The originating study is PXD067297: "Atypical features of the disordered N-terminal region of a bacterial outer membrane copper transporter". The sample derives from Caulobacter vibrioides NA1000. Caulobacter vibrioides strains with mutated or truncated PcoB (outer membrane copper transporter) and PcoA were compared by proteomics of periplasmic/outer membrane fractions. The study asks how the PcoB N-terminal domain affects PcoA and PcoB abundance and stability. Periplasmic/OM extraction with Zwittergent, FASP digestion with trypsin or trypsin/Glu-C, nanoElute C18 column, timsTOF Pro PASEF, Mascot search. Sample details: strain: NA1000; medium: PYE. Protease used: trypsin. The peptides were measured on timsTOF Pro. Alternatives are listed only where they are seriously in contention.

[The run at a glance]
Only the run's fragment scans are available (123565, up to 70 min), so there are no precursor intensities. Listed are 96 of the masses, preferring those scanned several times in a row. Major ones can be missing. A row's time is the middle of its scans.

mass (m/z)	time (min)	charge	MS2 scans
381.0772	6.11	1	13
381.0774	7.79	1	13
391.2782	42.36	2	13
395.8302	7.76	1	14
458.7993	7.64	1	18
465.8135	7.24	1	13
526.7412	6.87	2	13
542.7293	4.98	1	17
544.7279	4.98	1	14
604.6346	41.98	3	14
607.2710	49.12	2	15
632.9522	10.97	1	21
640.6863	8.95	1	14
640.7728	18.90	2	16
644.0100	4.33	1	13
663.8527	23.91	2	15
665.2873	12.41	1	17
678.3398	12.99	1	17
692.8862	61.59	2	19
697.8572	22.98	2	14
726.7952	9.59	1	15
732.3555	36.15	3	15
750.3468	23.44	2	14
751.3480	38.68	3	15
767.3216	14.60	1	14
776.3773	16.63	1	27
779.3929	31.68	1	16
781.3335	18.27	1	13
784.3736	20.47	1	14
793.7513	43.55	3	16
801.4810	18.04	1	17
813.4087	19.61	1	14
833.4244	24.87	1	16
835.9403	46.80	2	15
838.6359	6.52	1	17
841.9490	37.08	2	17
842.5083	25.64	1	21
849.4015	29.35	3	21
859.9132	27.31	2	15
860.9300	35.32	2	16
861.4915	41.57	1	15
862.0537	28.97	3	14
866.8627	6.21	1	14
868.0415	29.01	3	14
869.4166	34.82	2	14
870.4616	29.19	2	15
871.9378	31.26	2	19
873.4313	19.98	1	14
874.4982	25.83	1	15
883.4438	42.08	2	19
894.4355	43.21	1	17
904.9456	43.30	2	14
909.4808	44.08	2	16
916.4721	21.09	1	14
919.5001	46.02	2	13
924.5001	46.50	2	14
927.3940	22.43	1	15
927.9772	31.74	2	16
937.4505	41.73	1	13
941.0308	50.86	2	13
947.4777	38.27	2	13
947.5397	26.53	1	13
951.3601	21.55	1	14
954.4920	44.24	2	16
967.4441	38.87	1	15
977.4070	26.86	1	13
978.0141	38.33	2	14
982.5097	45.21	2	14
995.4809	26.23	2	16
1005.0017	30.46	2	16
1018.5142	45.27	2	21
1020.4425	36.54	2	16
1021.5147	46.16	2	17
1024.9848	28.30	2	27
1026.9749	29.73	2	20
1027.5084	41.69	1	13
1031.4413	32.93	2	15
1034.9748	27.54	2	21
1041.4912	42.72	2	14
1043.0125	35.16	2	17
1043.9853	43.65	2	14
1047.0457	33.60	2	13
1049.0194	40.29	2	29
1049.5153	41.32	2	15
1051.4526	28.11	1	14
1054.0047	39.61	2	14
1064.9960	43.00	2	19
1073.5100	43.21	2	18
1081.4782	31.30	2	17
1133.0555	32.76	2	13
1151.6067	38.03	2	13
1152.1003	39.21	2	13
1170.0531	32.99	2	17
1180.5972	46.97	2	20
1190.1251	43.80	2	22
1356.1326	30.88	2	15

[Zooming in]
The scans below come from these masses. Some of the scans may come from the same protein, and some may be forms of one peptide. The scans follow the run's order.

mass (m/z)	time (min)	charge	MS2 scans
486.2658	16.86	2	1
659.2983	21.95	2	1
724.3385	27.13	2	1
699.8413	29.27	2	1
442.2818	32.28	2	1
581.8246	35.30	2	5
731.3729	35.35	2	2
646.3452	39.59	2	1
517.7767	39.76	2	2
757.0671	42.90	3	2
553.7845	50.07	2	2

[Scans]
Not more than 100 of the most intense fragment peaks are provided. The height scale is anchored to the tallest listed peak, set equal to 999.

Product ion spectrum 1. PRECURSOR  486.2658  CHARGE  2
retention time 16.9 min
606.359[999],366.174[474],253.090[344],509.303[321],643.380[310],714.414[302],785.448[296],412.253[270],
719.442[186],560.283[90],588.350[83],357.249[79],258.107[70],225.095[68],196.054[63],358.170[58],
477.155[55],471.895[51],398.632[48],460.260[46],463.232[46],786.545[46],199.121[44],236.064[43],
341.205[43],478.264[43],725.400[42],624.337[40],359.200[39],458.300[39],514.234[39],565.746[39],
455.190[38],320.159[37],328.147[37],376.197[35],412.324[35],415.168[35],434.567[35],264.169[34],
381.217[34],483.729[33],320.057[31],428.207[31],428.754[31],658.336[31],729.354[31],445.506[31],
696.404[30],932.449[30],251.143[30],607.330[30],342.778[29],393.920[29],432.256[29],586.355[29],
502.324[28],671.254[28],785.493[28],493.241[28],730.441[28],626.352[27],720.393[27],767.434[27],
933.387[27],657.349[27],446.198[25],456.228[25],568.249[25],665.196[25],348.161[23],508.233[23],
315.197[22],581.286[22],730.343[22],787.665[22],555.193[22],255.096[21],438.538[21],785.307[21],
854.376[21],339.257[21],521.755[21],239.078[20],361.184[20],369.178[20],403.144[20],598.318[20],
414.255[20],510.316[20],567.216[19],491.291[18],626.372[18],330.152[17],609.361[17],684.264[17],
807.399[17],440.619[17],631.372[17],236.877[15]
Annotated peaks: 606.36 = y6, 366.17 = b3, 253.09 = b2, 509.30 = y5, 412.25 = y4, 719.44 = y7, 560.28 = b5, 225.10 = a2, 463.23 = b4, 320.16 = b6-H2O²⁺, 428.75 = y8²⁺, 348.16 = b3-H2O, 315.20 = y3, 807.40 = b8-H2O
Likeliest peptide: DHLPPPPAK
Match confidence: 99%
Source protein: Acid phosphatase (CCNA_00363, A0A0H3C548)

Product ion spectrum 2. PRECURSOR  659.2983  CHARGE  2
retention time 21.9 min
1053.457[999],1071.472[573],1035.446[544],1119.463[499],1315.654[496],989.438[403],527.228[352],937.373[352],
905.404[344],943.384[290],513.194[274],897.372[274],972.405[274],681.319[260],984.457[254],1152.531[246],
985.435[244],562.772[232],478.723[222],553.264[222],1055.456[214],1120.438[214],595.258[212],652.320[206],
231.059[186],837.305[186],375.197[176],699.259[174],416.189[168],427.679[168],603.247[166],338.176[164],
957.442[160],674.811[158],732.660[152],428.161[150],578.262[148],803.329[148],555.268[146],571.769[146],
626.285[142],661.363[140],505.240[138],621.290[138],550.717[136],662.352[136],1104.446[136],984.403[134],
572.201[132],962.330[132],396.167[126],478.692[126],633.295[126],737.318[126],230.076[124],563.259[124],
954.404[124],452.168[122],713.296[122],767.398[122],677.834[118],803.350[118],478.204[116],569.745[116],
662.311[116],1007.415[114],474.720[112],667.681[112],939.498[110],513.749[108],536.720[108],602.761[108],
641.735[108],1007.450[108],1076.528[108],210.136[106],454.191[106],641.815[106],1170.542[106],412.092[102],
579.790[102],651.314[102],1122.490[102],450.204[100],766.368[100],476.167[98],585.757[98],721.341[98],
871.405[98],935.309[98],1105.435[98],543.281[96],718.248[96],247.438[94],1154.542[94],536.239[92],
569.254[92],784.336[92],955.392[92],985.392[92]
Annotated peaks: 1053.46 = b10-H2O, 1071.47 = b10, 1119.46 = y10, 527.23 = b10-H2O²⁺, 984.46 = b9, 1152.53 = b11-H2O, 652.32 = b6, 416.19 = b4, 803.33 = y7, 454.19 = internal C[Carbamidomethyl]GVH, 1170.54 = b11, 766.37 = b7, 536.24 = b10²⁺
Likeliest peptide: VVC[Carbamidomethyl]GVHNMSSVE
Match confidence: 99%
Source protein: Acid phosphatase (CCNA_00363, A0A0H3C548)

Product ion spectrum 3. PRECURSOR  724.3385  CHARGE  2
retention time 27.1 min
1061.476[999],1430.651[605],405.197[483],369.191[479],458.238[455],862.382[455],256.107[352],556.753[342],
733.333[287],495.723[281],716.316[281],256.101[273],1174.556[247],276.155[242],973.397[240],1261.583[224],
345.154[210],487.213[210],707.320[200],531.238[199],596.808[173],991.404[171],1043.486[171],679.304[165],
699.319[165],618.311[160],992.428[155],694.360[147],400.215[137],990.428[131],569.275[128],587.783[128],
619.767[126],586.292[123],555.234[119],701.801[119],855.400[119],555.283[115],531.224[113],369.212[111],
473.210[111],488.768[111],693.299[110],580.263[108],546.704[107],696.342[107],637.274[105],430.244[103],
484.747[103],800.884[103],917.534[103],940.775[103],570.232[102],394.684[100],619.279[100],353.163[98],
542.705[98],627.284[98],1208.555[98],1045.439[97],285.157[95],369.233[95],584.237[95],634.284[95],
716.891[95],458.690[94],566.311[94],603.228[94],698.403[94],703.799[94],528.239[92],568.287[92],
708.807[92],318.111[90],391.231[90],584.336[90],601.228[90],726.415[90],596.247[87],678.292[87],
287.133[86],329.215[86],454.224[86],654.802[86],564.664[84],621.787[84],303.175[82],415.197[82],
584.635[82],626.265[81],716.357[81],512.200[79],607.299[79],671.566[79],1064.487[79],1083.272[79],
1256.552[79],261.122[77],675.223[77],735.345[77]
Annotated peaks: 1061.48 = y9, 405.20 = y3, 369.19 = b3-H2O, 458.24 = b4, 862.38 = y7, 256.11 = b2-H2O, 733.33 = y6, 495.72 = y8²⁺, 716.32 = y6-NH3, 1174.56 = y10, 276.16 = y2, 973.40 = y8-NH3, 1261.58 = y11, 487.21 = y8-NH3²⁺, 531.24 = y9²⁺, 1043.49 = b9, 618.31 = y5, 400.22 = internal SLAQ, 990.43 = y8, 569.28 = b5-NH3, 587.78 = y10²⁺, 586.29 = b5, 430.24 = a4, 568.29 = b5-H2O
Likeliest peptide: WSLAQEDNVEEK
Match confidence: 99%
Source protein: Acid phosphatase (CCNA_00363, A0A0H3C548)

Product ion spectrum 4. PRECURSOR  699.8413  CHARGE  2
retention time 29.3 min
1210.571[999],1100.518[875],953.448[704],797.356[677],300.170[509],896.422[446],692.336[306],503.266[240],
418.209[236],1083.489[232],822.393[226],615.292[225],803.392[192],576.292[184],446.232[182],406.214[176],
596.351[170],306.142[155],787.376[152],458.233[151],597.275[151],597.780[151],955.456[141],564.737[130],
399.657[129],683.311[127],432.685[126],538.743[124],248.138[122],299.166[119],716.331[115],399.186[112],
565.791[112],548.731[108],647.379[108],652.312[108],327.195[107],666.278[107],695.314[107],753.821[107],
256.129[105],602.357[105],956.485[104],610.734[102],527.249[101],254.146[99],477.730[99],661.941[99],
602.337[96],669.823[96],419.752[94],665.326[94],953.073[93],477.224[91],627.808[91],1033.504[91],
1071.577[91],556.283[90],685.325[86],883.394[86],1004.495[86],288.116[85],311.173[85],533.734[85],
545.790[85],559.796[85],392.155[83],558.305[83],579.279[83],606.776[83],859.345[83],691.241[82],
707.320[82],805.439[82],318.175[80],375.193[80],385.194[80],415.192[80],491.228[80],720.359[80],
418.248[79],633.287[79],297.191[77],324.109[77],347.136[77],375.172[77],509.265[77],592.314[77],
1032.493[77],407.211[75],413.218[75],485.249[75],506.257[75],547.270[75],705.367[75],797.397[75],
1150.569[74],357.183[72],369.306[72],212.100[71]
Annotated peaks: 1100.52 = y9, 953.45 = y8, 797.36 = y6, 896.42 = y7, 503.27 = b5, 418.21 = internal FGVN, 1083.49 = y9-NH3, 446.23 = b4, 406.21 = y3, 683.31 = y5, 299.17 = b3, 399.19 = y6²⁺, 666.28 = y5-NH3, 477.73 = y8²⁺ 13C, 602.34 = b6, 477.22 = y8²⁺, 392.16 = internal NNY, 485.25 = b5-H2O
Likeliest peptide: AVQFGVNNYC[Carbamidomethyl]VK
Match confidence: 99%
Source protein: Chemotaxis receiver domain protein cheYII (CCNA_00446, A0A0H3C4P3)

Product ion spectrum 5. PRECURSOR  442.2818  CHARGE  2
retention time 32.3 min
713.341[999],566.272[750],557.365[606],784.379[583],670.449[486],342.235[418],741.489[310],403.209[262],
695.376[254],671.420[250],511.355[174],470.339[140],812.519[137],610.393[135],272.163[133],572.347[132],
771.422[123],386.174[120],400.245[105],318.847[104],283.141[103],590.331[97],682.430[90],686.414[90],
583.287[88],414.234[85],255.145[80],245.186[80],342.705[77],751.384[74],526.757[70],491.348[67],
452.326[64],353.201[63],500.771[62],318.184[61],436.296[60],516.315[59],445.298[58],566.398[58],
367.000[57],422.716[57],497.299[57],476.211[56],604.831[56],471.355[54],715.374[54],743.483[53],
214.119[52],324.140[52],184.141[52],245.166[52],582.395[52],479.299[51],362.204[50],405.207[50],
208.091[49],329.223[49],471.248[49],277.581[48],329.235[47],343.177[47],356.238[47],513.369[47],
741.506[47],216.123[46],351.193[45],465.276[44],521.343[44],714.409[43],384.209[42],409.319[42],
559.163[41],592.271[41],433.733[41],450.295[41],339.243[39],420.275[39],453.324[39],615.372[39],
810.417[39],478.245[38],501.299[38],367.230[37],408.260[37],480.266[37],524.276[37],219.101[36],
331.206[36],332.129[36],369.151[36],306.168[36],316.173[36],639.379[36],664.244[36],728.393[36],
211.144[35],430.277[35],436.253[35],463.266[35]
Annotated peaks: 557.37 = y5, 670.45 = y6, 342.24 = y3, 741.49 = y7, 470.34 = y4, 812.52 = y8, 414.23 = b5, 245.19 = y2, 452.33 = y4-H2O, 214.12 = b3, 639.38 = b7
Likeliest peptide: AAALSKPLL
Match confidence: 99%
Source protein: Acid phosphatase (CCNA_00363, A0A0H3C548)

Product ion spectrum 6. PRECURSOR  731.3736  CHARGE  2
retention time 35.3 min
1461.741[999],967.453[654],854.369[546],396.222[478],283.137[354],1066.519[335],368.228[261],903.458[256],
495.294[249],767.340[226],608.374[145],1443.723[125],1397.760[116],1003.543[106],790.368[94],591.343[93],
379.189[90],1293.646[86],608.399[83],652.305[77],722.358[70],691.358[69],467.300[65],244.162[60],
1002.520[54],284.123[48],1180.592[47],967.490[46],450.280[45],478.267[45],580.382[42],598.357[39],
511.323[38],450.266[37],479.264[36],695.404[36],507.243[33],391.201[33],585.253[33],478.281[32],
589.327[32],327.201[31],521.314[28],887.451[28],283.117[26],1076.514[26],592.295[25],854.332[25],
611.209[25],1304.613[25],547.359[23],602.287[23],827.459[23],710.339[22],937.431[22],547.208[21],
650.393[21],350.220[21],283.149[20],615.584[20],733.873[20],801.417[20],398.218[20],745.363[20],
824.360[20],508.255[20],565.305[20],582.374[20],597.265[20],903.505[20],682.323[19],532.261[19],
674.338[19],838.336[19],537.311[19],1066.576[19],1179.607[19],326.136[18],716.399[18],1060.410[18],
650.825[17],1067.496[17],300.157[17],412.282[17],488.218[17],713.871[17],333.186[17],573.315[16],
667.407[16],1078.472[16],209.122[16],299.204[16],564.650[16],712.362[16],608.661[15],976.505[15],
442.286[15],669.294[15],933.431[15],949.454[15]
Annotated peaks: 1461.74 = precursor, 967.45 = y8, 854.37 = y7, 396.22 = b4, 283.14 = b3, 1066.52 = y9, 368.23 = a4, 903.46 = y8-CH4SO, 495.29 = b5, 767.34 = y6, 608.37 = b6, 790.37 = y7-CH4SO, 591.34 = b6-NH3, 1293.65 = y11, 652.31 = y5, 722.36 = precursor-H2O²⁺, 244.16 = y2, 1002.52 = y9-CH4SO, 478.27 = b5-NH3, 580.38 = a6, 695.40 = b7, 391.20 = y3, 327.20 = y3-CH4SO, 674.34 = y12-NH3²⁺, 1179.61 = y10, 488.22 = y4-NH3, 667.41 = a7, 949.45 = y8-H2O
Likeliest peptide: PANLVISDFNM[Oxidation]PK
Match confidence: 99%
Source protein: Chemotaxis receiver domain protein cheYII (CCNA_00446, A0A0H3C4P3)

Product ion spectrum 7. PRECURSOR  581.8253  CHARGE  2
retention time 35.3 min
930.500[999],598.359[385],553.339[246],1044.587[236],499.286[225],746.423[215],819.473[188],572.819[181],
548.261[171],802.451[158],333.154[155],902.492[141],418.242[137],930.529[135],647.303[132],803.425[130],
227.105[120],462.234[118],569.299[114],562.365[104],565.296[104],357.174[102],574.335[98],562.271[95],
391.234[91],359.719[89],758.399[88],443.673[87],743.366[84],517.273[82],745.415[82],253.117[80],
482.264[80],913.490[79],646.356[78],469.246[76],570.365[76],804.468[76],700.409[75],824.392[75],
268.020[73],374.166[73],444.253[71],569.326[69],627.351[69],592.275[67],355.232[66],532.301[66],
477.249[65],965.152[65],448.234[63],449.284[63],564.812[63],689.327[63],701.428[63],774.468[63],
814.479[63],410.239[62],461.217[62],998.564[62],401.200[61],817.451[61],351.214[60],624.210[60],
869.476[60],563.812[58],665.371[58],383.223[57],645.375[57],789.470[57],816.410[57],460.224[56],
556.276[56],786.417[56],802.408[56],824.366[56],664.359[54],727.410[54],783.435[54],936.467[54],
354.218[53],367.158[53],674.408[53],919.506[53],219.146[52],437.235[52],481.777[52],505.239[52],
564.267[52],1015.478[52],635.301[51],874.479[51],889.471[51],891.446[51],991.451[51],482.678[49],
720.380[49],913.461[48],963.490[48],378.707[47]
Annotated peaks: 930.50 = b8, 598.36 = b5, 499.29 = b4, 572.82 = precursor-H2O²⁺, 548.26 = y5-NH3, 802.45 = b7, 333.15 = internal FGQ, 565.30 = y5, 357.17 = internal EQV, 745.42 = b6, 482.26 = b4-NH3, 913.49 = b8-NH3, 646.36 = y6-H2O, 401.20 = y4-NH3, 664.36 = y6, 727.41 = b6-H2O
Likeliest peptide: KIEQVFGQLT
Match confidence: 98%
Source protein: Chemotaxis receiver domain protein cheYII (CCNA_00446, A0A0H3C4P3)

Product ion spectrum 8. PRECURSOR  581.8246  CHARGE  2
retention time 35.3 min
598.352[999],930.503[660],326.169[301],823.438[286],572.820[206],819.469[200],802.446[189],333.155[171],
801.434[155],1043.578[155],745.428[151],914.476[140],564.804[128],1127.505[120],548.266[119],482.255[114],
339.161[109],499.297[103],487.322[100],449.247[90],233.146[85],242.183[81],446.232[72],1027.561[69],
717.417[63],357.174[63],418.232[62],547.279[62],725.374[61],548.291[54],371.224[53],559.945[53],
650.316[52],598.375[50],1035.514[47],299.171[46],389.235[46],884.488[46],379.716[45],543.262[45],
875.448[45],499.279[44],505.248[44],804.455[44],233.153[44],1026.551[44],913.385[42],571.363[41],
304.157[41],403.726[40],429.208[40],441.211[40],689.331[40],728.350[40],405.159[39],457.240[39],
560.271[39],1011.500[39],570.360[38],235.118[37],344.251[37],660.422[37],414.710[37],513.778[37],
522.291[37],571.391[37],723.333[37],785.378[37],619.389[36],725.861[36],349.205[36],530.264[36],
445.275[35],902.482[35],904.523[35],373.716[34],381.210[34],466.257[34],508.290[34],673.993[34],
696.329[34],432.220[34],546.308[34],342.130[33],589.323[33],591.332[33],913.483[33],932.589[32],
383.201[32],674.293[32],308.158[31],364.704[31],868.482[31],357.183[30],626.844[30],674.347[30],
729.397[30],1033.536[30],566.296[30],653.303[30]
Same precursor as scan 7 and at about the same time. The peaks in common include that scan's b4, b5, b6, b7 and b8.
Annotated peaks: 598.35 = b5, 930.50 = b8, 572.82 = precursor-H2O²⁺, 802.45 = b7, 1043.58 = b9, 745.43 = b6, 548.27 = y5-NH3, 482.26 = b4-NH3, 339.16 = internal EQV-H2O, 233.15 = y2, 242.18 = b2, 446.23 = internal FGQL, 717.42 = a6, 357.17 = internal EQV, 418.23 = y4, 547.28 = y5-H2O, 371.22 = b3, 299.17 = internal GQL, 499.28 = b4, 1026.55 = b9-NH3, 457.24 = b8-NH3²⁺, 513.78 = b9-NH3²⁺, 522.29 = b9²⁺, 432.22 = internal QVFG, 913.48 = b8-NH3, 364.70 = b6-NH3²⁺
Likeliest peptide: KIEQVFGQLT
Match confidence: 99%
Source protein: Chemotaxis receiver domain protein cheYII (CCNA_00446, A0A0H3C4P3)

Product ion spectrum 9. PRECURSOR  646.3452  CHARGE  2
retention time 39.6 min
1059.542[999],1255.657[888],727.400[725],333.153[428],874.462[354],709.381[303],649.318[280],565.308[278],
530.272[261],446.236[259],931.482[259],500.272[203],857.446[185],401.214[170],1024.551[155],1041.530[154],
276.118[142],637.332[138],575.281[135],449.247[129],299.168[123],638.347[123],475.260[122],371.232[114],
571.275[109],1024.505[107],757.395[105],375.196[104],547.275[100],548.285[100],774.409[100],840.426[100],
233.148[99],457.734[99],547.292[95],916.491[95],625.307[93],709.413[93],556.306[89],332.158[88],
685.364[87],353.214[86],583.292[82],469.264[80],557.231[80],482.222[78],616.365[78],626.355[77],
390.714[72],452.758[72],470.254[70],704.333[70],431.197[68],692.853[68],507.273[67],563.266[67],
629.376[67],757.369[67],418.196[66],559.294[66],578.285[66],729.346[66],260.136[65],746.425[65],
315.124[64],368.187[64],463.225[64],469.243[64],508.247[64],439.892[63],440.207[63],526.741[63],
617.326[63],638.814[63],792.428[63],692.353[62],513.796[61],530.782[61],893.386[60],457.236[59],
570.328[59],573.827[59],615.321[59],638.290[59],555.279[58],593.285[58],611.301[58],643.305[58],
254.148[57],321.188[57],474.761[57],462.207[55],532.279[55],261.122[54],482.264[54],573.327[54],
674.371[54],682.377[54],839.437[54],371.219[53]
Against scan 7, the neutral mass is about 129.04 Da heavier. Shared peaks include that scan's y5. Moved by the same mass: scan 7's b5 to 727.40 (b6 here), b6 to 874.46 (b7 here), b7 to 931.48 (b8 here), b8 to 1059.54 (b9 here).
Annotated peaks: 1059.54 = b9, 727.40 = b6, 333.15 = internal FGQ, 874.46 = b7, 709.38 = b6-H2O, 565.31 = y5, 530.27 = b9²⁺, 446.24 = internal FGQL, 931.48 = b8, 500.27 = b4, 857.45 = b7-NH3, 1041.53 = b9-H2O, 637.33 = precursor-H2O²⁺, 371.23 = b3, 774.41 = y7-H2O, 233.15 = y2, 457.73 = b8-NH3²⁺, 547.29 = y5-H2O, 353.21 = b3-H2O, 792.43 = y7, 457.24 = b8-H2O²⁺, 611.30 = b5-NH3, 482.26 = b4-H2O
Likeliest peptide: EKIEQVFGQLT
Match confidence: 99%
Source protein: Chemotaxis receiver domain protein cheYII (CCNA_00446, A0A0H3C4P3)

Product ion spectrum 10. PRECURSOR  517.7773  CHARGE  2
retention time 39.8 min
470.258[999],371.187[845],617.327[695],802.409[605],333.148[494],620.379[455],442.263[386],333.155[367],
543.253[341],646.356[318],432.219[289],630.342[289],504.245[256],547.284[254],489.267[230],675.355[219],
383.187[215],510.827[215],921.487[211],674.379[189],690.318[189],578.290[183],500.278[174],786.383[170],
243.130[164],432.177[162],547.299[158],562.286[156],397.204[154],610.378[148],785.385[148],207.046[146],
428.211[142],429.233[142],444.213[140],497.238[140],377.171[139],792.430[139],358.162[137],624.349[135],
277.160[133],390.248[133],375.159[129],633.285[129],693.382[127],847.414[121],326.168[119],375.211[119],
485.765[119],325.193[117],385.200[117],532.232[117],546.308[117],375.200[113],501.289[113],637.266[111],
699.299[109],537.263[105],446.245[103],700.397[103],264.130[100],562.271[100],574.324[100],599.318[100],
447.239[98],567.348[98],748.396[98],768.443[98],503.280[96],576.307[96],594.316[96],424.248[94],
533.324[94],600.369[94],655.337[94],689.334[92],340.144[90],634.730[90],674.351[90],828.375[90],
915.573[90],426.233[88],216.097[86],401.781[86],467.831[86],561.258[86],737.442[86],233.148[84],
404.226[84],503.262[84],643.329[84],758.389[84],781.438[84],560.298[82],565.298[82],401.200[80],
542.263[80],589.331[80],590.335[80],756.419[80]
Relative to scan 8, this peptide measures about 128.09 Da lighter. Shared peaks include scan 8's y2. Moved by the same mass: scan 8's b3 to 243.13 (b2 here), b4 to 371.19 (b3 here), b5 to 470.26 (b4 here), b6 to 617.33 (b5 here), b7 to 674.35 (b6 here).
Annotated peaks: 470.26 = b4, 371.19 = b3, 617.33 = b5, 802.41 = b7, 442.26 = a4, 333.16 = internal FGQ, 646.36 = y6-H2O, 432.22 = internal QVFG, 504.25 = internal EQVF, 547.28 = y5-H2O, 243.13 = b2, 785.39 = b7-NH3, 792.43 = y7, 375.20 = internal QVF, 599.32 = b5-H2O, 674.35 = b6, 233.15 = y2, 565.30 = y5, 401.20 = y4-NH3, 589.33 = a5
Likeliest peptide: IEQVFGQLT
Match confidence: 95%
Source protein: Chemotaxis receiver domain protein cheYII (CCNA_00446, A0A0H3C4P3)

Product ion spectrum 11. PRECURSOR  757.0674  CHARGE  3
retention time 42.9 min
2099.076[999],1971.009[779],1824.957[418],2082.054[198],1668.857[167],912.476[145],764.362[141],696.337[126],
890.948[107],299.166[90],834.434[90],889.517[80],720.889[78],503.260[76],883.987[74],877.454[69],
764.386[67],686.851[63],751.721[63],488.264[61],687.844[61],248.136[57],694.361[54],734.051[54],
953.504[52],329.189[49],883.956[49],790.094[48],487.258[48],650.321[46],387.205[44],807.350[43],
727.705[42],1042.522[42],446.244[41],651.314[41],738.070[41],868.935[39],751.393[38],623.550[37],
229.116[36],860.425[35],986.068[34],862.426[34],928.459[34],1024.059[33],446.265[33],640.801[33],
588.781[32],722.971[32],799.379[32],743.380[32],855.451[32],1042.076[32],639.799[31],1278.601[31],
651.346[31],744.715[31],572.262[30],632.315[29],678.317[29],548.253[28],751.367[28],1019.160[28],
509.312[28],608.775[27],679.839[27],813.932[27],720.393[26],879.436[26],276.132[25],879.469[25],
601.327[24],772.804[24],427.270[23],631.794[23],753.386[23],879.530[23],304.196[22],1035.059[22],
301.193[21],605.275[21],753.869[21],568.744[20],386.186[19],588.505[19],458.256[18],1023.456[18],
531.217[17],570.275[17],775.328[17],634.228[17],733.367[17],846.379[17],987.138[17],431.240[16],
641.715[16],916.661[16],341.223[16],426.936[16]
Against scan 4, the neutral mass is about 870.51 Da heavier. Recurring here: scan 4's b3 and b5. Shifted by that mass, divided by the ion's charge: scan 4's y6²⁺ to 834.43 (y14²⁺ here), y8²⁺ to 912.48 (y16²⁺ here), y9 to 1971.01 (y17 here).
Annotated peaks: 2099.08 = y18, 1971.01 = y17, 2082.05 = y18-NH3, 912.48 = y16²⁺, 299.17 = b3, 834.43 = y14²⁺, 889.52 = y8, 503.26 = b5, 751.72 = precursor-NH3³⁺ 13C, 883.96 = y15²⁺, 446.24 = b4, 751.39 = precursor-NH3³⁺, 509.31 = y9²⁺, 720.39 = y12²⁺, 276.13 = internal QF, 427.27 = y4-H2O
Likeliest peptide: AVQFGVNNYC[Carbamidomethyl]VKPFTVQGLK
Match confidence: 90%
Source protein: Chemotaxis receiver domain protein cheYII (CCNA_00446, A0A0H3C4P3)

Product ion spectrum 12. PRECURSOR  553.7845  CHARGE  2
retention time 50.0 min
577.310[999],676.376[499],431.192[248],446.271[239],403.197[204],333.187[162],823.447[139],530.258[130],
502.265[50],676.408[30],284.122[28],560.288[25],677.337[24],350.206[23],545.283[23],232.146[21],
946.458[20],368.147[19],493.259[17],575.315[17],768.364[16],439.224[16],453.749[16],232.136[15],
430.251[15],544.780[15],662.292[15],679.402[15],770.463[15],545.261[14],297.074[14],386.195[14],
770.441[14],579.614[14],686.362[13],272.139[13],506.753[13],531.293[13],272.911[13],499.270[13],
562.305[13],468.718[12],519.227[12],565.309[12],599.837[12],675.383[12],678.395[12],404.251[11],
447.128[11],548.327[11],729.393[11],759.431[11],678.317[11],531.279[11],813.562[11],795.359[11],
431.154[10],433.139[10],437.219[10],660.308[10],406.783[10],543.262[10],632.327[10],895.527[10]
Annotated peaks: 577.31 = y5, 676.38 = y6, 431.19 = b4, 446.27 = y4, 403.20 = a4, 333.19 = y3, 823.45 = y7, 530.26 = b5, 502.27 = a5, 284.12 = b3, 560.29 = y5-NH3, 232.14 = y2, 544.78 = precursor-H2O²⁺
Likeliest peptide: [Gln->pyro-Glu]-QTAFVMLTGR
Match confidence: 99%
Source protein: Chemotaxis receiver domain protein cheYII (CCNA_00446, A0A0H3C4P3)

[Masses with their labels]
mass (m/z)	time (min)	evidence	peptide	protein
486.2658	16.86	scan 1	DHLPPPPAK	Acid phosphatase (A0A0H3C548)
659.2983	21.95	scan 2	VVC[Carbamidomethyl]GVHNMSSVE	Acid phosphatase (A0A0H3C548)
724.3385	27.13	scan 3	WSLAQEDNVEEK	Acid phosphatase (A0A0H3C548)
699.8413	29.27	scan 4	AVQFGVNNYC[Carbamidomethyl]VK	Chemotaxis receiver domain protein cheYII (A0A0H3C4P3)
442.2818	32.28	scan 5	AAALSKPLL	Acid phosphatase (A0A0H3C548)
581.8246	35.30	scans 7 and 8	KIEQVFGQLT	Chemotaxis receiver domain protein cheYII (A0A0H3C4P3)
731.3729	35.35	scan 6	PANLVISDFNM[Oxidation]PK	Chemotaxis receiver domain protein cheYII (A0A0H3C4P3)
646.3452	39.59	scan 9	EKIEQVFGQLT	Chemotaxis receiver domain protein cheYII (A0A0H3C4P3)
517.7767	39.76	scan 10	IEQVFGQLT	Chemotaxis receiver domain protein cheYII (A0A0H3C4P3)
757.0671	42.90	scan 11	AVQFGVNNYC[Carbamidomethyl]VKPFTVQGLK	Chemotaxis receiver domain protein cheYII (A0A0H3C4P3)
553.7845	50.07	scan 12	[Gln->pyro-Glu]-QTAFVMLTGR	Chemotaxis receiver domain protein cheYII (A0A0H3C4P3)

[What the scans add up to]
- Scans 1, 2, 3 and 5: 4 peptides of Acid phosphatase (CCNA_00363, A0A0H3C548). These scans cover residues 39-47, 71-82, 190-201 and 250-258 of its 258 residues.
- Scans 4, 6, 7, 8, 9, 10, 11 and 12: 7 peptides of Chemotaxis receiver domain protein cheYII (CCNA_00446, A0A0H3C4P3). These scans cover residues 51-63, 81-90 and 99-129 of its 129 residues.